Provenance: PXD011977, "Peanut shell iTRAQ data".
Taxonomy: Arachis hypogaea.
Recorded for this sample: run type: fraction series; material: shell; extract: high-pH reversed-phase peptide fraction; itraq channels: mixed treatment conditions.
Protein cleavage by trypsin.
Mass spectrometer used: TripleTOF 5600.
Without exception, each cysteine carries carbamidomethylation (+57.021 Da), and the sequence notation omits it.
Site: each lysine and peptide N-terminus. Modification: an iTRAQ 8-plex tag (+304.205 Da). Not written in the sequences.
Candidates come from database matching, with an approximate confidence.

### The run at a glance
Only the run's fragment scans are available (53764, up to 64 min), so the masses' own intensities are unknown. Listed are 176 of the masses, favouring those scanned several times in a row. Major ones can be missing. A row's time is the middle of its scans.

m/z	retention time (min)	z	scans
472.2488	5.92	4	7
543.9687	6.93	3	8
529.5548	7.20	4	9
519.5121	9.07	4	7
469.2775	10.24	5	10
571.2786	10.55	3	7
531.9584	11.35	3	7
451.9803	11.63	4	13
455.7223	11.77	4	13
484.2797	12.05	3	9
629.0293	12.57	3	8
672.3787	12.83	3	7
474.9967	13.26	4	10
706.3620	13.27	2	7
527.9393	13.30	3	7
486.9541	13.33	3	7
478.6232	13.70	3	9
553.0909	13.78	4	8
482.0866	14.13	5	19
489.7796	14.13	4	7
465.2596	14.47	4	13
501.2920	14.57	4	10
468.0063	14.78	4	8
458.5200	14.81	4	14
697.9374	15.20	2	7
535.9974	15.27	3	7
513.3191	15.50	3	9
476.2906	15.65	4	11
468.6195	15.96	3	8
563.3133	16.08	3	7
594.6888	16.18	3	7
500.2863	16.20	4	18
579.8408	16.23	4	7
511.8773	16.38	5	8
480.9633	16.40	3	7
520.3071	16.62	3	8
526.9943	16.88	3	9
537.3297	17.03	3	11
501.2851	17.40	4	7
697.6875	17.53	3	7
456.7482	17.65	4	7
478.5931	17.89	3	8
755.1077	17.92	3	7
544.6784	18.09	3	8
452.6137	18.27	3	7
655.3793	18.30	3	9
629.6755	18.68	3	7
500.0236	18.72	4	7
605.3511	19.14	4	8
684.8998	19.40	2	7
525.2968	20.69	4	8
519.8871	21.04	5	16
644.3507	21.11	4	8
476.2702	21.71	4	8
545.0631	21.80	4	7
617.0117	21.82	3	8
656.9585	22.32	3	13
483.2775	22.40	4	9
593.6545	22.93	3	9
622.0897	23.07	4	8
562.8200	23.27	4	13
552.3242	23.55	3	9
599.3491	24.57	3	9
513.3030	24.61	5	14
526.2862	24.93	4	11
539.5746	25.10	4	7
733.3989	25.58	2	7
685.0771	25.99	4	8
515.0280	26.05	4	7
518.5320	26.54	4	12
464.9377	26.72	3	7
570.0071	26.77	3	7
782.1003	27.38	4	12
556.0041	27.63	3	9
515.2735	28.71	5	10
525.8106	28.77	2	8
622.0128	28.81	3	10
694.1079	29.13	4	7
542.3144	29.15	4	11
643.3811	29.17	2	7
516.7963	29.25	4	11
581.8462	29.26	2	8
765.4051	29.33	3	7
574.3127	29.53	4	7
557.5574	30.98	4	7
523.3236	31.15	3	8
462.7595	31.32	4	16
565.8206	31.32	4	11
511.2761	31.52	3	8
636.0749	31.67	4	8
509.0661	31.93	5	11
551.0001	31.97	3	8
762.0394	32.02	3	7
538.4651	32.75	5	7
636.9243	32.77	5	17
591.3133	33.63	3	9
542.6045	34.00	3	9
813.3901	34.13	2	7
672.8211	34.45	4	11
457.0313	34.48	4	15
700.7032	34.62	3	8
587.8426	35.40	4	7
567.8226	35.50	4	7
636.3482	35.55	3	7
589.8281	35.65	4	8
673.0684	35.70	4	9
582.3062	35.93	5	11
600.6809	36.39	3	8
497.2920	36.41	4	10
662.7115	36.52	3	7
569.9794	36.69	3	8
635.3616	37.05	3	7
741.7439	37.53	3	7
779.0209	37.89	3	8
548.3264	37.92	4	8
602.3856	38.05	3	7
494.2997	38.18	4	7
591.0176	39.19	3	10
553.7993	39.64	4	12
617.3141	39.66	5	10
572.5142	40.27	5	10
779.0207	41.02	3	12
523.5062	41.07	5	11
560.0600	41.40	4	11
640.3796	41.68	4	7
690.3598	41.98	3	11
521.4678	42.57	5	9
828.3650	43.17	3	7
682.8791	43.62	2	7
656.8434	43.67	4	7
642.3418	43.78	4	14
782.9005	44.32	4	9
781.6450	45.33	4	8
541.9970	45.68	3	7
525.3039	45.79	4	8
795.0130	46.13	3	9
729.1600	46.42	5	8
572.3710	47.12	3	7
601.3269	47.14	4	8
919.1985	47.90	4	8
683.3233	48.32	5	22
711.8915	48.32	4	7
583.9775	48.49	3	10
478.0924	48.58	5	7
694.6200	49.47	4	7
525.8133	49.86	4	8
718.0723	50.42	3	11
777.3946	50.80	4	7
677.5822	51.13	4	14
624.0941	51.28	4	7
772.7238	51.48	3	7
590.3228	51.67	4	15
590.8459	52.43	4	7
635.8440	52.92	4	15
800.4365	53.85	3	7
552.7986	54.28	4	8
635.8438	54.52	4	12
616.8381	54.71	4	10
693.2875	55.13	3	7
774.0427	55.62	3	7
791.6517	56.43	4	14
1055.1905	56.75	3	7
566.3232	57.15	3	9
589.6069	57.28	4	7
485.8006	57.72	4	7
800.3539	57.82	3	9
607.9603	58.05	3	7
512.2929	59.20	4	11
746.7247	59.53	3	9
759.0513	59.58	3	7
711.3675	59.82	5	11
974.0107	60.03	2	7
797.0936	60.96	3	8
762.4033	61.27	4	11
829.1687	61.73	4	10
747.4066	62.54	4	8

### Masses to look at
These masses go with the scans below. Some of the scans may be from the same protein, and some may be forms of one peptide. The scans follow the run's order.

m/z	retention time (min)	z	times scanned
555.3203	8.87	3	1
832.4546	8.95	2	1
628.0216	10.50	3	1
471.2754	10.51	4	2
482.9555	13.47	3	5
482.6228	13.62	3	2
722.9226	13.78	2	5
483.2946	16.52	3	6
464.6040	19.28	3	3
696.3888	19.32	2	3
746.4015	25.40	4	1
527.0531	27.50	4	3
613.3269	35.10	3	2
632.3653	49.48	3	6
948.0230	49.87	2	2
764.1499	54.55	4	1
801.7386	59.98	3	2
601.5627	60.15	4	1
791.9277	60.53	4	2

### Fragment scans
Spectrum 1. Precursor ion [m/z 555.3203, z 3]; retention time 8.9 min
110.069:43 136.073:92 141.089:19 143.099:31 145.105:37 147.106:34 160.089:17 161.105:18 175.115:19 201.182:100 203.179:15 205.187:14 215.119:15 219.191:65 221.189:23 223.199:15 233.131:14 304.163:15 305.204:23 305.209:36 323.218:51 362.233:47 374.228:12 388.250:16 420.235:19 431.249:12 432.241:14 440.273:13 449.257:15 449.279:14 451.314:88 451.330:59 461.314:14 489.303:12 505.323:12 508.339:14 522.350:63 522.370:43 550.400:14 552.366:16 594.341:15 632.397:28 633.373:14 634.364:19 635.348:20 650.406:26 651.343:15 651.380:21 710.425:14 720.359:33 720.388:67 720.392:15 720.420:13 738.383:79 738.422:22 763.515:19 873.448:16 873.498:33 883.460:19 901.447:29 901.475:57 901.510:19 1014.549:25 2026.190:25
Fragment matches:
| m/z | ion |
|---|---|
| 451.314 | y1 |
| 522.350 | y2 |
| 650.406 | y3 |
| 420.235 | y9^3+ |
| 738.383 | b5 |
| 901.447 | b6 |
| 505.323 | y2-NH3 |
| 632.397 | y3-H2O |
| 873.448 | a6 |
| 136.073 | immonium Y |
| 305.209 | cleaved tag |
Peptide matches:
- TTSGSYLQAK	99%

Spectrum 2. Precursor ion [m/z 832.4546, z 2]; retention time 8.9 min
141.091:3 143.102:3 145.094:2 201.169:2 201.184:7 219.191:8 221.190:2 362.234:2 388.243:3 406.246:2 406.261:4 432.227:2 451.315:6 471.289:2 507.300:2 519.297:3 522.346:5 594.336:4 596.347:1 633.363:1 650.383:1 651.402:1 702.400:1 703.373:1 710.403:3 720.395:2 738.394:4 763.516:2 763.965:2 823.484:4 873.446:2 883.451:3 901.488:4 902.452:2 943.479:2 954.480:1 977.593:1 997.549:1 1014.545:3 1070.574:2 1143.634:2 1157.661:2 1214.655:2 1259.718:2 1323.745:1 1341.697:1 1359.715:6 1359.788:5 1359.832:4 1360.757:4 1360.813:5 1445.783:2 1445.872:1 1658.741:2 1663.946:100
The same neutral mass as scan 1, in a different charge state and at about the same time. The peaks in common include that scan's b5, y1 and y2.
Fragment matches:
| m/z | ion |
|---|---|
| 451.315 | y1 |
| 522.346 | y2 |
| 1157.661 | y8 |
| 406.261 | b1 |
| 507.300 | b2 |
| 594.336 | b3 |
| 738.394 | b5 |
| 1014.545 | b7 |
| 633.363 | b4-H2O |
| 720.395 | b5-H2O |
| 883.451 | b6-H2O |
| 823.484 | parent-H2O^2+ |
| 1663.946 | parent |
Peptide matches:
- TTSGSYLQAK	99%

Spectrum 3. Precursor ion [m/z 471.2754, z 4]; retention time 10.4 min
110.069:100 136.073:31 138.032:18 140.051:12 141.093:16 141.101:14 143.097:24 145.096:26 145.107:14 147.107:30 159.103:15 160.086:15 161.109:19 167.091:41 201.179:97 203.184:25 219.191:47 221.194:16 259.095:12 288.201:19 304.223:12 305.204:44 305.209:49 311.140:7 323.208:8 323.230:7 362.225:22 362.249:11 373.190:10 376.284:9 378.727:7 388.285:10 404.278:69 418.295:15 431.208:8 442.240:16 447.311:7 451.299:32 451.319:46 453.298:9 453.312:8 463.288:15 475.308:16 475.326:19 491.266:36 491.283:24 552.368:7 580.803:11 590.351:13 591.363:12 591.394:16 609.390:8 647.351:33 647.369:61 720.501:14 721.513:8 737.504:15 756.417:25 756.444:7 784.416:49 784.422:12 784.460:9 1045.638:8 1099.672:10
Fragment matches:
| m/z | ion |
|---|---|
| 451.319 | y1 |
| 552.368 | y2 |
| 609.390 | y3 |
| 491.283 | b2 |
| 590.351 | b3 |
| 647.369 | b4 |
| 784.422 | b5 |
| 580.803 | b8^2+ |
| 463.288 | a2 |
| 110.069 | immonium H |
| 136.073 | immonium Y |
Peptide matches:
- GEVGHVYNIGTK	99%

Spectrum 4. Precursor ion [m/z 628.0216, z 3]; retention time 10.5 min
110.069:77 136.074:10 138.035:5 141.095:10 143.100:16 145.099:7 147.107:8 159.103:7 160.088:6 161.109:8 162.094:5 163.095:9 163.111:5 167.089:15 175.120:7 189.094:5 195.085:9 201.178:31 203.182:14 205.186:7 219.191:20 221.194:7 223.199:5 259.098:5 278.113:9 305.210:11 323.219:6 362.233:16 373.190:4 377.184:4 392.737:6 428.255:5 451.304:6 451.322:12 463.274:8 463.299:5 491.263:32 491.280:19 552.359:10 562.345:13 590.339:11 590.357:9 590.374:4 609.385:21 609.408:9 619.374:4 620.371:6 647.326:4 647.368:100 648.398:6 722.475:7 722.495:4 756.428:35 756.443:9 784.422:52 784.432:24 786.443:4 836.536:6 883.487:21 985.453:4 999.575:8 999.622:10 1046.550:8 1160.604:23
Same neutral mass as scan 3, in a different charge state and at about the same time. The peaks in common include scan 3's b2, b3, b4, b5, y1, y2 and y3.
Fragment matches:
| m/z | ion |
|---|---|
| 451.322 | y1 |
| 552.359 | y2 |
| 609.385 | y3 |
| 722.475 | y4 |
| 999.575 | y6 |
| 362.233 | b1 |
| 491.280 | b2 |
| 590.339 | b3 |
| 647.368 | b4 |
| 784.422 | b5 |
| 883.487 | b6 |
| 1046.550 | b7 |
| 1160.604 | b8 |
| 463.274 | a2 |
| 562.345 | a3 |
| 619.374 | a4 |
| 756.428 | a5 |
| 195.085 | internal GH |
| 278.113 | internal YN |
| 377.184 | internal VYN |
| 110.069 | immonium H |
| 136.074 | immonium Y |
| 305.210 | cleaved tag |
Peptide matches:
- GEVGHVYNIGTK	99%

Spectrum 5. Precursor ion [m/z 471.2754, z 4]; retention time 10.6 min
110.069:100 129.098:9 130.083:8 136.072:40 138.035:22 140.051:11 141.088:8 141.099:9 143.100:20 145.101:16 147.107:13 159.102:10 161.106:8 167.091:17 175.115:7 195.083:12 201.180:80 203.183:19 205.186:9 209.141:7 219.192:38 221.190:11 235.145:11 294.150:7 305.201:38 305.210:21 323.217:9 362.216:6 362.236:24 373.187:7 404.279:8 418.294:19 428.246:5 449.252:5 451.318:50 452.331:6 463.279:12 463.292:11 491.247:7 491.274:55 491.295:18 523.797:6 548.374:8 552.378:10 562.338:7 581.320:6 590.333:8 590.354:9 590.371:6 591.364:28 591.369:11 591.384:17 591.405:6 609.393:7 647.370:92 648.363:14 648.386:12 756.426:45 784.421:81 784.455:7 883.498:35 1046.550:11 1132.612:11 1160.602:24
Same precursor as scan 3 and at about the same time. The peaks in common include scan 3's b2, b3, b4, b5, y1 and y3.
Fragment matches:
| m/z | ion |
|---|---|
| 451.318 | y1 |
| 609.393 | y3 |
| 305.201 | y3^2+ |
| 362.236 | b1 |
| 491.274 | b2 |
| 590.354 | b3 |
| 647.370 | b4 |
| 784.421 | b5 |
| 883.498 | b6 |
| 1046.550 | b7 |
| 1160.602 | b8 |
| 591.384 | y3-H2O |
| 491.295 | y6-H2O^2+ |
| 463.279 | a2 |
| 1132.612 | a8 |
| 110.069 | immonium H |
Peptide matches:
- GEVGHVYNIGTK	99%

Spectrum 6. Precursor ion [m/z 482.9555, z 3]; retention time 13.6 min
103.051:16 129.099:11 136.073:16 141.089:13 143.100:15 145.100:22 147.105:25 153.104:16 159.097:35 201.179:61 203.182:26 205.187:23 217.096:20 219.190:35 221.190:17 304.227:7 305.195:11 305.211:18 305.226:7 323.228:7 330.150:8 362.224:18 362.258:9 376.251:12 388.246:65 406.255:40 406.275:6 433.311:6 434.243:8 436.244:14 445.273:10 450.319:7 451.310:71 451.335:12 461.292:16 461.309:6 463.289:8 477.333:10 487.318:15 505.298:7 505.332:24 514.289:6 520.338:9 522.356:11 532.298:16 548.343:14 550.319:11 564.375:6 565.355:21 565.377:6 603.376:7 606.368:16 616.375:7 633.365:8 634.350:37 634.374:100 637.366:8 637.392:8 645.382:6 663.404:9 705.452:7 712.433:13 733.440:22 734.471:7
Fragment matches:
| m/z | ion |
|---|---|
| 451.310 | y1 |
| 565.355 | y2 |
| 712.433 | y3 |
| 406.255 | b1 |
| 505.332 | b2 |
| 634.374 | b3 |
| 733.440 | b4 |
| 433.311 | y1-H2O |
| 548.343 | y2-NH3 |
| 487.318 | b2-H2O |
| 477.333 | a2 |
| 606.368 | a3 |
| 305.211 | cleaved tag |
Peptide matches:
- TVEVFNK with an M+2 precursor	99%

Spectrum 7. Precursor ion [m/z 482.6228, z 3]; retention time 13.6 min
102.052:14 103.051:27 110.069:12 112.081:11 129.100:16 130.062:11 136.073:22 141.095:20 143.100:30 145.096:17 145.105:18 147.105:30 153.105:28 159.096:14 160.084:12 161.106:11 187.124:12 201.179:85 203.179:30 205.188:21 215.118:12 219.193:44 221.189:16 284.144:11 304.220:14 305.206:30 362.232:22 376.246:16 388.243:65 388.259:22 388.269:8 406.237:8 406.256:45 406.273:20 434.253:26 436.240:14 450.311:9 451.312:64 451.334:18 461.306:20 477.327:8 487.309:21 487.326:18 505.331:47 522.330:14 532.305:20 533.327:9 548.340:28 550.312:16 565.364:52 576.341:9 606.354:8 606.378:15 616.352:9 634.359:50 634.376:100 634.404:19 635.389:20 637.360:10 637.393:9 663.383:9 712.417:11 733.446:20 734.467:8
Fragment matches:
| m/z | ion |
|---|---|
| 451.312 | y1 |
| 565.364 | y2 |
| 712.417 | y3 |
| 406.256 | b1 |
| 505.331 | b2 |
| 634.376 | b3 |
| 733.446 | b4 |
| 548.340 | y2-NH3 |
| 487.326 | b2-H2O |
| 616.352 | b3-H2O |
| 477.327 | a2 |
| 606.378 | a3 |
Peptide matches:
- TVEVFNK with an M+1 precursor	99%

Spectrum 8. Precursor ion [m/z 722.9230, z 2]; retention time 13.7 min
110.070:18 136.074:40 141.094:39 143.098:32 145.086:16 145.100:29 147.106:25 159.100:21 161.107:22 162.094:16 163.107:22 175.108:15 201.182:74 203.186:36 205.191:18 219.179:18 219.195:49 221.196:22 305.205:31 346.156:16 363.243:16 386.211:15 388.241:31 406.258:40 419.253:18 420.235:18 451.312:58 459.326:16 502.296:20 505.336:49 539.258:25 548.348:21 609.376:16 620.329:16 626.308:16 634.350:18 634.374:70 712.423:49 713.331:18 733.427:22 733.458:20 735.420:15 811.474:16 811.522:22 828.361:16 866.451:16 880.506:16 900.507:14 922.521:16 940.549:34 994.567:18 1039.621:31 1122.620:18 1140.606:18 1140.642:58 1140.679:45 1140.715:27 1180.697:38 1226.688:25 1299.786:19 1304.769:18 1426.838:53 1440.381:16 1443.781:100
Fragment matches:
| m/z | ion |
|---|---|
| 451.312 | y1 |
| 712.423 | y3 |
| 940.549 | y5 |
| 1039.621 | y6 |
| 406.258 | b1 |
| 505.336 | b2 |
| 634.374 | b3 |
| 733.427 | b4 |
| 880.506 | b5 |
| 994.567 | b6 |
| 922.521 | y5-H2O |
Peptide matches:
- TVEVFNK	95%

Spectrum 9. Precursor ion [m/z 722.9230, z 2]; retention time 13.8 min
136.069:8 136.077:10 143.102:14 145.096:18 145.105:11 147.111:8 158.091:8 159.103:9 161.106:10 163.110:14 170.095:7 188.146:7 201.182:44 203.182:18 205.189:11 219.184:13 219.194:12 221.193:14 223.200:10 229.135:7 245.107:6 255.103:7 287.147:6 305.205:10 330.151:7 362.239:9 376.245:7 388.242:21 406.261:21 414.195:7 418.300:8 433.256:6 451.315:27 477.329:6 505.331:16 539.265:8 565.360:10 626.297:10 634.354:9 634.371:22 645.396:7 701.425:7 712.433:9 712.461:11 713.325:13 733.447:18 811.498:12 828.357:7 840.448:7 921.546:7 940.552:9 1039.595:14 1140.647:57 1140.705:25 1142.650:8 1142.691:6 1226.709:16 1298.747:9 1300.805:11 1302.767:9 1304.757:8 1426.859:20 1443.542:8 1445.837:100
The same precursor as scan 8 and at about the same time. The peaks in common include scan 8's b1, b2, b3, y1, y3 and y5.
Fragment matches:
| m/z | ion |
|---|---|
| 451.315 | y1 |
| 565.360 | y2 |
| 712.433 | y3 |
| 811.498 | y4 |
| 940.552 | y5 |
| 1039.595 | y6 |
| 406.261 | b1 |
| 505.331 | b2 |
| 634.371 | b3 |
| 733.447 | b4 |
| 477.329 | a2 |
Peptide matches:
- TVEVFNK	99%

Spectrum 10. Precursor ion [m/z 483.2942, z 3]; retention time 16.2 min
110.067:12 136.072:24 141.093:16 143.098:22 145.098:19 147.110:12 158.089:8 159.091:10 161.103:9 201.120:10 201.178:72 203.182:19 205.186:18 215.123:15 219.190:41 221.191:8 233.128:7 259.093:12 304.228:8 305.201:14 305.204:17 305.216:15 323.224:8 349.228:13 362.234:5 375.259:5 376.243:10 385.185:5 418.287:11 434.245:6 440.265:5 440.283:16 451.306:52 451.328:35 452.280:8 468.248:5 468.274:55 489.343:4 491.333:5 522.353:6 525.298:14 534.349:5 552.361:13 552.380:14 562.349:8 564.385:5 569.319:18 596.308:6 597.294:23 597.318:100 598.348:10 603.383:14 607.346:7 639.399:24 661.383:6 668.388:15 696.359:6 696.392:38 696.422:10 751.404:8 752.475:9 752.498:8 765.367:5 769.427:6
Fragment matches:
| m/z | ion |
|---|---|
| 552.361 | y2 |
| 639.399 | y3 |
| 752.475 | y4 |
| 468.274 | b1 |
| 597.318 | b2 |
| 696.392 | b3 |
| 534.349 | y2-H2O |
| 440.283 | a1 |
| 569.319 | a2 |
| 668.388 | a3 |
Peptide matches:
- YEVLSTK	98%

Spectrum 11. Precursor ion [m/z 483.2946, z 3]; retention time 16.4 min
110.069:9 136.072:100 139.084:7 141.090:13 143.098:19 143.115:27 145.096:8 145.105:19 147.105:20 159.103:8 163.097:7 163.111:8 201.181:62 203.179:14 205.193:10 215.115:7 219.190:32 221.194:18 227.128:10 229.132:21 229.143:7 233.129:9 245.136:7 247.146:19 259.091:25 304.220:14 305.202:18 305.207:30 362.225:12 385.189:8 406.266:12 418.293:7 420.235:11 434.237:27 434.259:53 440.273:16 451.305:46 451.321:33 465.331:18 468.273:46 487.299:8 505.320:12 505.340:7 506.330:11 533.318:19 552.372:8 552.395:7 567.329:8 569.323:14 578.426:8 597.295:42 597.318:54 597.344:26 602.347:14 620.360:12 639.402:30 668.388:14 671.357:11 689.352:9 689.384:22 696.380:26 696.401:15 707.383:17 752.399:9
Same precursor as scan 10 and at about the same time. Shared peaks include scan 10's b1, b2, b3, y2 and y3.
Fragment matches:
| m/z | ion |
|---|---|
| 451.321 | y1 |
| 552.372 | y2 |
| 639.402 | y3 |
| 468.273 | b1 |
| 597.318 | b2 |
| 696.380 | b3 |
| 440.273 | a1 |
| 569.323 | a2 |
| 668.388 | a3 |
Peptide matches:
- YEVLSTK	98%

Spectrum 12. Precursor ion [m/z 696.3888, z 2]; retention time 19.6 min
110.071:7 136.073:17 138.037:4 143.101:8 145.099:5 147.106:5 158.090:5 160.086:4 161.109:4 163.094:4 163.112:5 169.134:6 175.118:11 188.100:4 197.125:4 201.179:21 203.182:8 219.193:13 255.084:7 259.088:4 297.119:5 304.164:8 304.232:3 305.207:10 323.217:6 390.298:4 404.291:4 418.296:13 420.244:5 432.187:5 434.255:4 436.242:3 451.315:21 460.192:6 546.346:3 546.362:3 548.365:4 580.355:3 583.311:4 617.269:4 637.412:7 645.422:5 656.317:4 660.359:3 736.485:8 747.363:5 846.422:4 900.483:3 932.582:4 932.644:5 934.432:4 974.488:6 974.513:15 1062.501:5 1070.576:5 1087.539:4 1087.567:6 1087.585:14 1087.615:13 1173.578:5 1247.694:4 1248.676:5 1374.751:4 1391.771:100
Fragment matches:
| m/z | ion |
|---|---|
| 175.118 | y1 |
| 304.164 | y2 |
| 747.363 | y6 |
| 846.422 | y7 |
| 974.488 | y8 |
| 418.296 | b1 |
| 546.362 | b2 |
| 645.422 | b3 |
| 158.090 | y1-NH3 |
| 390.298 | a1 |
| 1391.771 | parent |
Peptide matches:
- LQVLNSEER	90%

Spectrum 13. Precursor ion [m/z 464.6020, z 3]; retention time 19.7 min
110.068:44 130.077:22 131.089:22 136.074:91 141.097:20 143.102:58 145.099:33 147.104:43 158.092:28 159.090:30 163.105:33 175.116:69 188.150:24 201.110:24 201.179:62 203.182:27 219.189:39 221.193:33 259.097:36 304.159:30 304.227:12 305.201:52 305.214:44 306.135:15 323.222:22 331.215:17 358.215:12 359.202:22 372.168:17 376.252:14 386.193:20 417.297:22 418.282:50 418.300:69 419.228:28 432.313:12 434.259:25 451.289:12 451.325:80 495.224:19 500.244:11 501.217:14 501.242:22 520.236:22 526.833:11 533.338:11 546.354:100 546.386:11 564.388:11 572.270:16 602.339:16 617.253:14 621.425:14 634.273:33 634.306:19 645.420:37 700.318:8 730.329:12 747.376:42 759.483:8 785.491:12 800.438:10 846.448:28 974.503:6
Same neutral mass as scan 12, in a different charge state and at about the same time. Recurring here: scan 12's b1, b2, b3, y1, y2, y6 and y8.
Fragment matches:
| m/z | ion |
|---|---|
| 175.116 | y1 |
| 304.159 | y2 |
| 520.236 | y4 |
| 634.273 | y5 |
| 747.376 | y6 |
| 846.448 | y7 |
| 974.503 | y8 |
| 418.300 | b1 |
| 546.354 | b2 |
| 645.420 | b3 |
| 158.092 | y1-NH3 |
| 617.253 | y5-NH3 |
| 730.329 | y6-NH3 |
| 305.214 | cleaved tag |
Peptide matches:
- LQVLNSEER	99%

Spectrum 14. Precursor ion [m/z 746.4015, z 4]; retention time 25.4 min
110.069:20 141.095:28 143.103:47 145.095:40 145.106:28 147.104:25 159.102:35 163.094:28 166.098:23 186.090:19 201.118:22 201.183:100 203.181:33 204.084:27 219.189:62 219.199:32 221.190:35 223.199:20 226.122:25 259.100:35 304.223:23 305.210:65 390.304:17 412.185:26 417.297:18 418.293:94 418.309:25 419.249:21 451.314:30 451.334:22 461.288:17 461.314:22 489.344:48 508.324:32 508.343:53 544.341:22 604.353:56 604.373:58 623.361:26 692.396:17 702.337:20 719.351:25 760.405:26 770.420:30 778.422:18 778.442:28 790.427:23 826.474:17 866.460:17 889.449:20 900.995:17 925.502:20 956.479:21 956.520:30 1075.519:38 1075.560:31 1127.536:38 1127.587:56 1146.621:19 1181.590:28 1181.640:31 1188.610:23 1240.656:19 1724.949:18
Fragment matches:
| m/z | ion |
|---|---|
| 451.314 | y1 |
| 508.343 | y2 |
| 623.361 | y3 |
| 770.420 | y4 |
| 956.479 | y6 |
| 1181.590 | y8 |
| 418.293 | b1 |
| 489.344 | b2 |
| 604.353 | b3 |
| 778.422 | b5 |
| 925.502 | b6 |
| 1127.536 | b8 |
| 1240.656 | b9 |
| 900.995 | b11^2+ |
| 1724.949 | y10-NH3 |
| 760.405 | b5-H2O |
| 390.304 | a1 |
| 305.210 | cleaved tag |
Peptide matches:
- LAN(deam)SSFSDLQKPQGEFDGK with an M+1 precursor	90%

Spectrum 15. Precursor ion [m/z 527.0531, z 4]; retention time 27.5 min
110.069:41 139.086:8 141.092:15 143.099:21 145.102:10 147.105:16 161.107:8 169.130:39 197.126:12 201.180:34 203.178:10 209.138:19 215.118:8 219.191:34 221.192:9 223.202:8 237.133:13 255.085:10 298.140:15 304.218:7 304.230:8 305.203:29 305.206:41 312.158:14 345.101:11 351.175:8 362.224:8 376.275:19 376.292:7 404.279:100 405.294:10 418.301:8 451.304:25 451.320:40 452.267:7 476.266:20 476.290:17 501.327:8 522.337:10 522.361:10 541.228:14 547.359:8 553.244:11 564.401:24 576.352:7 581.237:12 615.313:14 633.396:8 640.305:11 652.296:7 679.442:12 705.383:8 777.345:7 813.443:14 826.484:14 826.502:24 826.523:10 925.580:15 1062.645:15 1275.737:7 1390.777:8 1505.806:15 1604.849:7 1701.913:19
Fragment matches:
| m/z | ion |
|---|---|
| 451.320 | y1 |
| 564.401 | y2 |
| 679.442 | y3 |
| 826.502 | y4 |
| 925.580 | y5 |
| 1062.645 | y6 |
| 1275.737 | y8 |
| 404.279 | b1 |
| 501.327 | b2 |
| 376.292 | a1 |
| 312.158 | internal PVD |
| 110.069 | immonium H |
Peptide matches:
- VPVDNNVHVFDLK with an M+1 precursor	65%
- VPVDN(deam)NVHVFDLK	15%
- VPVDNN(deam)VHVFDLK	10%

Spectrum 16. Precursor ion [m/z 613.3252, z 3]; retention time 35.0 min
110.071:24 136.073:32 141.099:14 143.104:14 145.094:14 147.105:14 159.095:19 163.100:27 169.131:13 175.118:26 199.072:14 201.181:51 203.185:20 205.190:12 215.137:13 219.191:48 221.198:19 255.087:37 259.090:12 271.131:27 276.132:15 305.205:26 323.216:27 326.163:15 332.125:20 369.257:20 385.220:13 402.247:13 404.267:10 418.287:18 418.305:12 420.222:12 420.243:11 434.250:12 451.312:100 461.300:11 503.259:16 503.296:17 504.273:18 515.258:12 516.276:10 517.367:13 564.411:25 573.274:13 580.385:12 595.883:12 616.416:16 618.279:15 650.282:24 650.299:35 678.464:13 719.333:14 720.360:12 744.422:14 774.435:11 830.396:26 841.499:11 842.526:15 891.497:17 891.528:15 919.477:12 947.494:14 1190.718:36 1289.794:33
Fragment matches:
| m/z | ion |
|---|---|
| 175.118 | y1 |
| 402.247 | y4 |
| 503.296 | y5 |
| 744.422 | y7 |
| 891.497 | y8 |
| 420.243 | b1 |
| 650.299 | b3 |
| 385.220 | y4-NH3 |
| 830.396 | b5-H2O |
Peptide matches:
- DDDPTVFQLTIGGR	90%

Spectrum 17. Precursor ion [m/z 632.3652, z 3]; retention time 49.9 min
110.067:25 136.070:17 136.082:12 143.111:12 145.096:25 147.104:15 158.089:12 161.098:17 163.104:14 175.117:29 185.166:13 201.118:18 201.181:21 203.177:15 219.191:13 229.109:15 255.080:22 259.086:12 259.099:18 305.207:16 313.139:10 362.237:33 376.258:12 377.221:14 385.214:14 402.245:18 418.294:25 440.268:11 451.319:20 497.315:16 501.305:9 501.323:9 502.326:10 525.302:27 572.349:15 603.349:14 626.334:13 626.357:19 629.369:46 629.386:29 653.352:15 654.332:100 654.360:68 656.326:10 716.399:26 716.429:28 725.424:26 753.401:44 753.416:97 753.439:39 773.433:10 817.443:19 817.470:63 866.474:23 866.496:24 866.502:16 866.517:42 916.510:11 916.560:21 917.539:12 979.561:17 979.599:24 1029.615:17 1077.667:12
Fragment matches:
| m/z | ion |
|---|---|
| 175.117 | y1 |
| 402.245 | y4 |
| 501.323 | y5 |
| 572.349 | y6 |
| 629.369 | y7 |
| 716.399 | y8 |
| 817.443 | y9 |
| 916.510 | y10 |
| 1029.615 | y11 |
| 362.237 | b1 |
| 525.302 | b2 |
| 654.332 | b3 |
| 753.416 | b4 |
| 866.496 | b5 |
| 979.561 | b6 |
| 158.089 | y1-NH3 |
| 385.214 | y4-NH3 |
| 626.334 | a3 |
| 626.357 | parent-H2O^3+ |
Peptide matches:
- GYEVILVTSGAVGLGR	99%

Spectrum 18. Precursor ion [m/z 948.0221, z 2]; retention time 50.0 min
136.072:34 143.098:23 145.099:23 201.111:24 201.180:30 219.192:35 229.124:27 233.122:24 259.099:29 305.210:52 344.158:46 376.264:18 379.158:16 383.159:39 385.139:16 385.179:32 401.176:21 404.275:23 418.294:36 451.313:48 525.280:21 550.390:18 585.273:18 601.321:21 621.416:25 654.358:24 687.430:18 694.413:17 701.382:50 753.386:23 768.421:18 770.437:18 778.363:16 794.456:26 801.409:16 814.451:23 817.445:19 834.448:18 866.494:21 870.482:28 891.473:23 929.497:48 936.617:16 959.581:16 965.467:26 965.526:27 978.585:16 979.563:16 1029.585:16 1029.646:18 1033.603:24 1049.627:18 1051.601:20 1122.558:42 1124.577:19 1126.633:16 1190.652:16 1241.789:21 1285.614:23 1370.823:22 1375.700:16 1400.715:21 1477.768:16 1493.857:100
The same neutral mass as scan 17, at another charge and at about the same time. Recurring here: scan 17's b5, b6 and y9.
Fragment matches:
| m/z | ion |
|---|---|
| 817.445 | y9 |
| 1029.585 | y11 |
| 1370.823 | y14 |
| 866.494 | b5 |
| 979.563 | b6 |
| 1493.857 | b12 |
| 305.210 | cleaved tag |
Peptide matches:
- GYEVILVTSGAVGLGR	90%

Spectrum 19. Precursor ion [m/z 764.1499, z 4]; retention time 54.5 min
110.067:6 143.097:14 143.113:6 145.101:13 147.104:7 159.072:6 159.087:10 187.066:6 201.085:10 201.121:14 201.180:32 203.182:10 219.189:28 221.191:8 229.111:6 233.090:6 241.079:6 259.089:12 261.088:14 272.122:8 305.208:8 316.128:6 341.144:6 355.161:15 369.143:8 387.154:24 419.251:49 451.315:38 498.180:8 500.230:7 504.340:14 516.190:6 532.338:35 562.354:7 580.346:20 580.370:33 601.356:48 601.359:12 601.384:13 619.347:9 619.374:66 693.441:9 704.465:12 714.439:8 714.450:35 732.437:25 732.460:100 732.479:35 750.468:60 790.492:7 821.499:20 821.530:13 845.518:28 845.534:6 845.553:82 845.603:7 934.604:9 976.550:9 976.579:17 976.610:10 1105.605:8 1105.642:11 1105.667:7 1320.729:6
Fragment matches:
| m/z | ion |
|---|---|
| 451.315 | y1 |
| 580.370 | y2 |
| 693.441 | y3 |
| 750.468 | y4 |
| 821.499 | y5 |
| 934.604 | y6 |
| 1320.729 | y10 |
| 419.251 | b1 |
| 532.338 | b2 |
| 619.374 | b3 |
| 732.460 | b4 |
| 845.534 | b5 |
| 976.579 | b6 |
| 1105.605 | b7 |
| 562.354 | y2-H2O |
| 601.359 | b3-H2O |
| 714.450 | b4-H2O |
| 504.340 | a2 |
| 201.085 | internal AE |
| 201.121 | internal LS |
| 261.088 | internal ME |
| 272.122 | internal N(deam)GV |
Peptide matches:
- NLSLIMEEN(deam)GVDIADAELAGLEK	75%
- NLSLIMEENGVDIADAELAGLEK with an M+1 precursor	10%
The 1 Da shift has two readings: isotope or deamidation.

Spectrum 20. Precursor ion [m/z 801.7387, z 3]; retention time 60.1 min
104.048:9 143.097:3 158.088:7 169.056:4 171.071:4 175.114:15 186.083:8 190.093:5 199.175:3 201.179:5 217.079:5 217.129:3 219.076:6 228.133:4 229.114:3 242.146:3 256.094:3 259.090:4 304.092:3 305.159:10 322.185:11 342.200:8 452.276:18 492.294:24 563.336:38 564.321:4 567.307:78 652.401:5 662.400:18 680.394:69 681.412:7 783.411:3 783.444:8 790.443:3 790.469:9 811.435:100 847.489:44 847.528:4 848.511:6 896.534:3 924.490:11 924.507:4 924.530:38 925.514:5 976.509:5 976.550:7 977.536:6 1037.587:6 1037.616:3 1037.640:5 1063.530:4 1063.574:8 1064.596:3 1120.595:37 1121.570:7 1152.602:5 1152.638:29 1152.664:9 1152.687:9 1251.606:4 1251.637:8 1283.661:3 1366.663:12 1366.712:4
Fragment matches:
| m/z | ion |
|---|---|
| 322.185 | y2 |
| 492.294 | y4 |
| 563.336 | y5 |
| 662.400 | y6 |
| 790.469 | y7 |
| 847.489 | y8 |
| 976.509 | y9 |
| 1063.574 | y10 |
| 1120.595 | y11 |
| 1251.606 | y12 |
| 1366.663 | y13 |
| 452.276 | b1 |
| 567.307 | b2 |
| 680.394 | b3 |
| 811.435 | b4 |
| 924.507 | b5 |
| 1037.587 | b6 |
| 1152.638 | b7 |
| 1283.661 | b8 |
| 305.159 | y2-NH3 |
| 652.401 | a3 |
| 783.444 | a4 |
| 228.133 | internal QV |
Peptide matches:
- FDLMLLDMGSEGQVAGLFR	99%

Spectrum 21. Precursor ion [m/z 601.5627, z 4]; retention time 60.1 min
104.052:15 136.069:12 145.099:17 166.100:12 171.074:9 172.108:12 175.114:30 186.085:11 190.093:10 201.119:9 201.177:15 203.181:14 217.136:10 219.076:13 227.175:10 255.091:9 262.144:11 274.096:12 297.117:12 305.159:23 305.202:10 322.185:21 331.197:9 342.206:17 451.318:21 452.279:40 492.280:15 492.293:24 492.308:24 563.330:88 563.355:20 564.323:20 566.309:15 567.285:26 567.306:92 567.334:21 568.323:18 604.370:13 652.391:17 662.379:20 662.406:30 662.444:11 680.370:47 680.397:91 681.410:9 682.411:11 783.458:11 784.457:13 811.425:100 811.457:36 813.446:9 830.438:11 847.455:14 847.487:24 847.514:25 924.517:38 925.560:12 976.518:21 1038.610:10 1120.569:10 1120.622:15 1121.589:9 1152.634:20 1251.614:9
Same neutral mass as scan 20, in a different charge state and at about the same time. The peaks in common include scan 20's b7, y2, y4, y5, y6, y8, y9 and y12.
Fragment matches:
| m/z | ion |
|---|---|
| 322.185 | y2 |
| 492.293 | y4 |
| 563.330 | y5 |
| 662.406 | y6 |
| 847.487 | y8 |
| 976.518 | y9 |
| 1120.569 | y11 |
| 1251.614 | y12 |
| 452.279 | b1 |
| 567.306 | b2 |
| 680.397 | b3 |
| 811.425 | b4 |
| 924.517 | b5 |
| 1152.634 | b7 |
| 305.159 | y2-NH3 |
| 830.438 | y8-NH3 |
| 662.379 | b3-H2O |
| 652.391 | a3 |
| 227.175 | internal LL |
| 104.052 | immonium M |
Peptide matches:
- FDLMLLDMGSEGQVAGLFR	99%

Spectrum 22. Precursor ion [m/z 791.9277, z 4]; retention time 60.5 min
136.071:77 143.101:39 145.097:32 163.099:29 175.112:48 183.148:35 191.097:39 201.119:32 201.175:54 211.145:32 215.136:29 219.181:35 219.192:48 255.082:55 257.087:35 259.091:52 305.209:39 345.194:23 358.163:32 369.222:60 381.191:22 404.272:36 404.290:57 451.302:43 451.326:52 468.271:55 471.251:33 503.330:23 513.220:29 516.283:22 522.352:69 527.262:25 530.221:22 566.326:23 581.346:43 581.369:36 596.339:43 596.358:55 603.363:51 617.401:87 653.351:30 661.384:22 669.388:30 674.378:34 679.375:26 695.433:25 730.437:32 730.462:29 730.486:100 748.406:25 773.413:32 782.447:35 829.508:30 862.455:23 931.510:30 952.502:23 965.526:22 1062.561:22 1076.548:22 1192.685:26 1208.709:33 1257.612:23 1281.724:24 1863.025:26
Fragment matches:
| m/z | ion |
|---|---|
| 451.326 | y1 |
| 522.352 | y2 |
| 782.447 | y4 |
| 1192.685 | y8 |
| 404.290 | b1 |
| 617.401 | b3 |
| 730.486 | b4 |
| 965.526 | y6-NH3 |
Peptide matches:
- VVNIPNSM(ox)TILDELLPISIEMAK	50%
- VVNIPNSMTILDELLPISIEM(ox)AK	40%
The site of the modification is ambiguous.

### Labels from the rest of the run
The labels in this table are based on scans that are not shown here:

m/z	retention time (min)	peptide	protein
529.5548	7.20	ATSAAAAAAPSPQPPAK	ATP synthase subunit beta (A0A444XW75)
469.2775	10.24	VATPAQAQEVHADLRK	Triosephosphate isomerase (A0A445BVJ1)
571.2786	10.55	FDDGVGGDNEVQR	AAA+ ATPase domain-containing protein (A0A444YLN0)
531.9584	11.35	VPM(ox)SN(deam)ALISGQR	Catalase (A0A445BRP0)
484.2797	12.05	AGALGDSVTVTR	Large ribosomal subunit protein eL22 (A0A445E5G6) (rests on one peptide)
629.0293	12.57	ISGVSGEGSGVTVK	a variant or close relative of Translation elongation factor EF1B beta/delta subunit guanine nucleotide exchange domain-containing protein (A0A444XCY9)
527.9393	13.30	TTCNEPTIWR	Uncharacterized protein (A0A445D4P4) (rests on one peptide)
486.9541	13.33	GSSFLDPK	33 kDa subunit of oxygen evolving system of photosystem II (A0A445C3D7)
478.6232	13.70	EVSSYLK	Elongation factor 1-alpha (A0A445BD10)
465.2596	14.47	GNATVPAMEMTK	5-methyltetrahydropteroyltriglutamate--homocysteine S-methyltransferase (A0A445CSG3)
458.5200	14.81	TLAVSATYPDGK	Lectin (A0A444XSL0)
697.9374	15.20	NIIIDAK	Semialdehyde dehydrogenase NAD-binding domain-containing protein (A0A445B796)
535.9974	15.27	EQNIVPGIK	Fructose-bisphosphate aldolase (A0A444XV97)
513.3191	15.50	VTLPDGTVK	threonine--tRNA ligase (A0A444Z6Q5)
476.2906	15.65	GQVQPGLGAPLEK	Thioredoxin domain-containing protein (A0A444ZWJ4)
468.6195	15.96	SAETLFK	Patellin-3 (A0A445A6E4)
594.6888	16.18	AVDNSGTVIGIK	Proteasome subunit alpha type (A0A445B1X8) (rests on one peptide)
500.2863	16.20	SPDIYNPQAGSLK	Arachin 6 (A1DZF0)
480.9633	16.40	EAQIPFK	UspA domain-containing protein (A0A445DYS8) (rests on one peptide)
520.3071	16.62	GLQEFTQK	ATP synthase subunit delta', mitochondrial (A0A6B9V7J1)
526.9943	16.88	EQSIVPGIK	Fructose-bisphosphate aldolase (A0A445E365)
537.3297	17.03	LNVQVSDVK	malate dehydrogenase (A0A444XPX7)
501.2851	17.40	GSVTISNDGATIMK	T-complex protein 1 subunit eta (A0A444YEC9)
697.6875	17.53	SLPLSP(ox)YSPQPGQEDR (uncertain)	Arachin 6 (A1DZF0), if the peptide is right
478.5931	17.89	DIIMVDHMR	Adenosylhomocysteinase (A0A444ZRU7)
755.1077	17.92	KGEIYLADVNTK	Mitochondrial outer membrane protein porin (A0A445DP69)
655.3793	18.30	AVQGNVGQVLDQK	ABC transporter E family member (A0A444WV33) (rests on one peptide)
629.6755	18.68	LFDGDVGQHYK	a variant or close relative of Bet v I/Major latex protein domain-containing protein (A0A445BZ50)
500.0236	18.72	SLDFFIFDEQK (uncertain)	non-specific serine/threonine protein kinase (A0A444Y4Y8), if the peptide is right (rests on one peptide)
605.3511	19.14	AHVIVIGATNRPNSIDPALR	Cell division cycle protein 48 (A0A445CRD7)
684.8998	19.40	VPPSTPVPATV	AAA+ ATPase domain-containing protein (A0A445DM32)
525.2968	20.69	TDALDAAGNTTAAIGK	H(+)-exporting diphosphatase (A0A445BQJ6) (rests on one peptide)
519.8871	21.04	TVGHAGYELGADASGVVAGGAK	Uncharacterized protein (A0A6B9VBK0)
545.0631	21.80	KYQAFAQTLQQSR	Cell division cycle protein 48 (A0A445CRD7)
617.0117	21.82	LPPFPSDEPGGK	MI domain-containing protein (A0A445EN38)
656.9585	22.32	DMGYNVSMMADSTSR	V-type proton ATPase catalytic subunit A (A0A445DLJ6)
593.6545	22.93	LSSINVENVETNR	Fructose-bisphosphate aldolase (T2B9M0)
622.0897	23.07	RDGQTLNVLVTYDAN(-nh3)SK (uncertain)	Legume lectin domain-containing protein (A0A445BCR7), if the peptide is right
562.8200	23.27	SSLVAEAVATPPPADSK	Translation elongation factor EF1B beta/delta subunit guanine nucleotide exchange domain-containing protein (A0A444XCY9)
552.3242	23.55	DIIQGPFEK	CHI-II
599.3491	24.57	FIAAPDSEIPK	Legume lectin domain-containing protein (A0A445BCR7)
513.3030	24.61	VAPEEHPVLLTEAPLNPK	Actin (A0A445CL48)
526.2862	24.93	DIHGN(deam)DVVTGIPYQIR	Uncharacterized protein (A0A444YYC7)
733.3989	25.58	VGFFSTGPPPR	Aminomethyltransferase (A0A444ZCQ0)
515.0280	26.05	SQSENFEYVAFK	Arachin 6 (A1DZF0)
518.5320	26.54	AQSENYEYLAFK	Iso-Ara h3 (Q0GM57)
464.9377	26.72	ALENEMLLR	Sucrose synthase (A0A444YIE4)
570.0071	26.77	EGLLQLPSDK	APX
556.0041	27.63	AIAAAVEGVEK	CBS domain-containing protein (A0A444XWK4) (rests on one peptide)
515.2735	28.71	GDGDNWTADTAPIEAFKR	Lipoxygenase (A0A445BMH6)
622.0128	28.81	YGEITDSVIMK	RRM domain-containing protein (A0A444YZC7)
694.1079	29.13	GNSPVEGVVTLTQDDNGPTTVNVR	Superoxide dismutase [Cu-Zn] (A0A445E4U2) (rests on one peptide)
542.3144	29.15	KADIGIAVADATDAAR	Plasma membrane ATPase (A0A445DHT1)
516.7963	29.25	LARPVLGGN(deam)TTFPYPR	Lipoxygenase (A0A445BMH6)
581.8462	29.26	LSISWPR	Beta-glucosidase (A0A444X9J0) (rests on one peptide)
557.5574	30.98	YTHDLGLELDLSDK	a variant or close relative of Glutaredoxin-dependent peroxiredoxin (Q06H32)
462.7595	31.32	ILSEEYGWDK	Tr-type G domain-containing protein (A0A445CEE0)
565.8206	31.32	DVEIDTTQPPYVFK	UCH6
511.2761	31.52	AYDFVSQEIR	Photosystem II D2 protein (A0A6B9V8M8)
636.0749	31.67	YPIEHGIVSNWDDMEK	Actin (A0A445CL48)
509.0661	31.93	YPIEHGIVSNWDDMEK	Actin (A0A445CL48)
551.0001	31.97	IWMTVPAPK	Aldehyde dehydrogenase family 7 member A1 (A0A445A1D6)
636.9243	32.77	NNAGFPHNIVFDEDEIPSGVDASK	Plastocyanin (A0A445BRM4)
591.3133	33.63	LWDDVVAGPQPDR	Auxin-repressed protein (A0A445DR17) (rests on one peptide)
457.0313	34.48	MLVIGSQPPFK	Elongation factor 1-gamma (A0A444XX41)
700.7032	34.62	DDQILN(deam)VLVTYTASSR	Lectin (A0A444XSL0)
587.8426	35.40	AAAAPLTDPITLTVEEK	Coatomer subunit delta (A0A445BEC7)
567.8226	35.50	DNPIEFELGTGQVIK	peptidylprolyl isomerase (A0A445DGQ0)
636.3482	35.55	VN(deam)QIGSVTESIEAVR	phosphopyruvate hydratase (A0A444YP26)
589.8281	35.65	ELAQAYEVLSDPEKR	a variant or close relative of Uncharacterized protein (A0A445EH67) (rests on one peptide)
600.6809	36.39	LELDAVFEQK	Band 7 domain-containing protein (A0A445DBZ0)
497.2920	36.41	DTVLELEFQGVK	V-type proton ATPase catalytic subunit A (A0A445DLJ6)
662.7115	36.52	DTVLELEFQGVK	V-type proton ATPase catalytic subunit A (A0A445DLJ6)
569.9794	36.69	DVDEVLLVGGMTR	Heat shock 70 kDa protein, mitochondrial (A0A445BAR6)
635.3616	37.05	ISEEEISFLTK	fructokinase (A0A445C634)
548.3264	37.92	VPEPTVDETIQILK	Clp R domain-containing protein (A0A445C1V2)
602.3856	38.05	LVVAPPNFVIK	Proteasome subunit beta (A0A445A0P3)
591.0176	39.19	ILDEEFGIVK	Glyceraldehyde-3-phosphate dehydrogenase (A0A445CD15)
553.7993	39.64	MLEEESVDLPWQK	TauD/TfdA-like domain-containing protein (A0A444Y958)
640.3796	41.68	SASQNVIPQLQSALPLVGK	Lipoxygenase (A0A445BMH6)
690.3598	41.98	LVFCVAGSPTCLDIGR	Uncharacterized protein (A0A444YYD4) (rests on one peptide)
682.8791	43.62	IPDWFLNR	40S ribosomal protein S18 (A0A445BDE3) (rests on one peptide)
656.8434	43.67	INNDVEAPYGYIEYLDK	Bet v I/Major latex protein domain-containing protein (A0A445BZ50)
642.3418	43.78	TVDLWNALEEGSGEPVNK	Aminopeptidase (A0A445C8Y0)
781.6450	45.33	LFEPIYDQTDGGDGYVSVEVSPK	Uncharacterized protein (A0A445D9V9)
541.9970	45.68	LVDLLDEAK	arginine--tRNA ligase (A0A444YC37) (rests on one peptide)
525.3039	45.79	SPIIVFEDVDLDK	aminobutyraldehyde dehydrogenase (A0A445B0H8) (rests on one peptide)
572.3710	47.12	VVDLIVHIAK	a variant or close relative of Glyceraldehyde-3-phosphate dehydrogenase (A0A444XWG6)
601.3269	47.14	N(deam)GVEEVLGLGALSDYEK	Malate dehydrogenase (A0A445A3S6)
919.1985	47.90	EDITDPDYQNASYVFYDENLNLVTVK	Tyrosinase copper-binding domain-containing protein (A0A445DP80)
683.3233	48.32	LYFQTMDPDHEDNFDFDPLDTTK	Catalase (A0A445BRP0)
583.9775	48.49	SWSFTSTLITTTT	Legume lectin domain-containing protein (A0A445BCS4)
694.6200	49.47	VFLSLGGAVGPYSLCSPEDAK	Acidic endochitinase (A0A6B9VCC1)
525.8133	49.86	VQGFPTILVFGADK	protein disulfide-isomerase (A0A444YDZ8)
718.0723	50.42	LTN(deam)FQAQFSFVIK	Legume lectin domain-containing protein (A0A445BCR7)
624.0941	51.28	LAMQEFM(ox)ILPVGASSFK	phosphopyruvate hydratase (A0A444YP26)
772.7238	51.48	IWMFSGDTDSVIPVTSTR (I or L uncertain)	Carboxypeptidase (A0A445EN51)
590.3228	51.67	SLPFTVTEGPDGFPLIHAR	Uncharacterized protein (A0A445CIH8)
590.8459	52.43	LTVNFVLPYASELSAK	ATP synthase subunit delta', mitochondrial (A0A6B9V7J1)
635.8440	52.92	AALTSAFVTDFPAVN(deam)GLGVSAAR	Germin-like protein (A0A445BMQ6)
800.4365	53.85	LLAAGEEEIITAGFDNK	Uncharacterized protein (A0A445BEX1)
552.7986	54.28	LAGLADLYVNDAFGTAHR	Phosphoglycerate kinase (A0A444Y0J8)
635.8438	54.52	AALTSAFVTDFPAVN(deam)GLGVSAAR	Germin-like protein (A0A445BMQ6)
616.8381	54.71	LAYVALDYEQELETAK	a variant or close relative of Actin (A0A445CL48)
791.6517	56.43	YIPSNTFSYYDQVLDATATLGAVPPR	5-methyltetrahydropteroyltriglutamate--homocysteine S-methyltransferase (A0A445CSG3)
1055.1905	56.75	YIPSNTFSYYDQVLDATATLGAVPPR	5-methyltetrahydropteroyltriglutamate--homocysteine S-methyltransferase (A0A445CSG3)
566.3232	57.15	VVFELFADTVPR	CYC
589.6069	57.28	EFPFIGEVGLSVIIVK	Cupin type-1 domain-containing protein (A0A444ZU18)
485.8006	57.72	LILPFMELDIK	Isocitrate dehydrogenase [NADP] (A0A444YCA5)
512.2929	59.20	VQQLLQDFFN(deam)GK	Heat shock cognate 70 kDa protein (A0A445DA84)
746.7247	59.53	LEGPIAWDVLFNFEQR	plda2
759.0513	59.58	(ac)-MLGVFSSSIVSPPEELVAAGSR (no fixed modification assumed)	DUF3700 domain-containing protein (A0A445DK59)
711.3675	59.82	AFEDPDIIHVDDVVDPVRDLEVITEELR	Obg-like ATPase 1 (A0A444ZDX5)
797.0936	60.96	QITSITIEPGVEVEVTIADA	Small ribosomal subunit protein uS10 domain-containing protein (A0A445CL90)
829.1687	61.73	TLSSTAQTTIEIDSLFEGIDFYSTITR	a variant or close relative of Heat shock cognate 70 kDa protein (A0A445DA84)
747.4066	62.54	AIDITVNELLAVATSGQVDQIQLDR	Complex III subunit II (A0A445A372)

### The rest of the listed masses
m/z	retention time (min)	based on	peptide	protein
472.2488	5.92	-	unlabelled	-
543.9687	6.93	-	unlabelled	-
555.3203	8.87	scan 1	TTSGSYLQAK	Uncharacterized protein (A0A445CE79)
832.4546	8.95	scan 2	TTSGSYLQAK	Uncharacterized protein (A0A445CE79)
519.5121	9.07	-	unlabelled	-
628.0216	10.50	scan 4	GEVGHVYNIGTK	UDP-glucose 4,6-dehydratase (A0A445CHU1)
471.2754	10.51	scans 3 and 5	GEVGHVYNIGTK	UDP-glucose 4,6-dehydratase (A0A445CHU1)
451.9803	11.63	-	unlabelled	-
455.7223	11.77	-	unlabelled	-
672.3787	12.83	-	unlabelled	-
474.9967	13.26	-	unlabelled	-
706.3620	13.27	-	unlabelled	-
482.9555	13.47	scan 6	TVEVFNK with an M+2 precursor	Glucosamine/galactosamine-6-phosphate isomerase domain-containing protein (A0A445CB67)
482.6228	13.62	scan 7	TVEVFNK with an M+1 precursor	Glucosamine/galactosamine-6-phosphate isomerase domain-containing protein (A0A445CB67)
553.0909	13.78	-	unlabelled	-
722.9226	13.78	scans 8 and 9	TVEVFNK	Glucosamine/galactosamine-6-phosphate isomerase domain-containing protein (A0A445CB67)
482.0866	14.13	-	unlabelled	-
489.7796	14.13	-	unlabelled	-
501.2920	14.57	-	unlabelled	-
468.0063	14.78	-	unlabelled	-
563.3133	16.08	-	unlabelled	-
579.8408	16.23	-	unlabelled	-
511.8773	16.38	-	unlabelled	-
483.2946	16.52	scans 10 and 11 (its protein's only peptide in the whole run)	YEVLSTK	Protein SGT1 homolog (A0A444YXB6) (rests on one peptide)
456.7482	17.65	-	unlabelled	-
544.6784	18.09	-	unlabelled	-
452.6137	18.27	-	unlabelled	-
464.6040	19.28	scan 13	LQVLNSEER	a variant or close relative of Delta-1-pyrroline-5-carboxylate synthase (A0A444ZNE3)
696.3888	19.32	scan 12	LQVLNSEER	a variant or close relative of Delta-1-pyrroline-5-carboxylate synthase (A0A444ZNE3)
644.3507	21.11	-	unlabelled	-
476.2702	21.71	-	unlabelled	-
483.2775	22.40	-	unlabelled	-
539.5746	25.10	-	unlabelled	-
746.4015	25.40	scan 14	LAN(deam)SSFSDLQKPQGEFDGK with an M+1 precursor	Delta-1-pyrroline-5-carboxylate synthase (A0A444ZNE3)
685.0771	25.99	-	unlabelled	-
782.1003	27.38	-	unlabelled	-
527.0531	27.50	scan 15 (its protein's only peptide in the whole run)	VPVDNNVHVFDLK with an M+1 precursor (modification uncertain)	Nitrile-specifier protein (A0A444ZBG5) (rests on one peptide)
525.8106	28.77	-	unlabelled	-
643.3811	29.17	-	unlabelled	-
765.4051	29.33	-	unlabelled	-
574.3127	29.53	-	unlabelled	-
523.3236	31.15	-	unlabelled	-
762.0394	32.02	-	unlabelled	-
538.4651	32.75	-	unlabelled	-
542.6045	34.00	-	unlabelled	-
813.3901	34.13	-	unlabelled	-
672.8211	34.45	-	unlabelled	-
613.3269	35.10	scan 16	DDDPTVFQLTIGGR	Uncharacterized protein (A0A445CE79)
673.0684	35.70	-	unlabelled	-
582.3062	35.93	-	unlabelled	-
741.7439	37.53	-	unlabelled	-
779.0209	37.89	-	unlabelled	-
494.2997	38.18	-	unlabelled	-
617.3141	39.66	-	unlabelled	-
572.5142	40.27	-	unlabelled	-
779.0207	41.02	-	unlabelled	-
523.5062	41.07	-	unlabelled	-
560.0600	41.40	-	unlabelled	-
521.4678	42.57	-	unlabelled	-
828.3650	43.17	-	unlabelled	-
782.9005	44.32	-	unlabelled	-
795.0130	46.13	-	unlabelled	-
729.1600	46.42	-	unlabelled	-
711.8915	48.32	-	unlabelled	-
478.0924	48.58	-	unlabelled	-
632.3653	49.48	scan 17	GYEVILVTSGAVGLGR	Delta-1-pyrroline-5-carboxylate synthase (A0A444ZNE3)
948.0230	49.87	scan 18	GYEVILVTSGAVGLGR	Delta-1-pyrroline-5-carboxylate synthase (A0A444ZNE3)
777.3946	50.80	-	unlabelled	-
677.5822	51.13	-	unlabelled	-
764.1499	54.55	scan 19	NLSLIMEEN(deam)GVDIADAELAGLEK (uncertain)	Delta-1-pyrroline-5-carboxylate synthase (A0A444ZNE3)
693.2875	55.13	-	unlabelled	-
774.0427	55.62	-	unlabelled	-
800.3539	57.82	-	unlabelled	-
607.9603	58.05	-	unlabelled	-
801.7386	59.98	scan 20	FDLMLLDMGSEGQVAGLFR	Glucosamine/galactosamine-6-phosphate isomerase domain-containing protein (A0A445CB67)
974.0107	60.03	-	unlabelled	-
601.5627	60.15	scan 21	FDLMLLDMGSEGQVAGLFR	Glucosamine/galactosamine-6-phosphate isomerase domain-containing protein (A0A445CB67)
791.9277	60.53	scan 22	VVNIPNSM(ox)TILDELLPISIEMAK (site uncertain)	UDP-glucose 4,6-dehydratase (A0A445CHU1)
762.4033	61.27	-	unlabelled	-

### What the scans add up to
- Scans 1, 2 and 16: 2 peptides of Uncharacterized protein (Ahy_A07g035610, A0A445CE79). These scans cover residues 159-168 and 185-198 of its 505 residues.
- Scans 3, 4, 5 and 22: 2 peptides of UDP-glucose 4,6-dehydratase (Ahy_A07g037085, A0A445CHU1). These scans cover residues 254-265 and 574-596 of its 685 residues.
- Scans 6, 7, 8, 9, 20 and 21: 2 peptides of Glucosamine/galactosamine-6-phosphate isomerase domain-containing protein (Ahy_A07g034189, A0A445CB67). These scans cover residues 177-183 and 313-331 of its 420 residues.
- Scans 12, 13, 14, 17, 18 and 19: 4 peptides of Delta-1-pyrroline-5-carboxylate synthase (Ahy_B04g072623, A0A444ZNE3) or of its close relatives.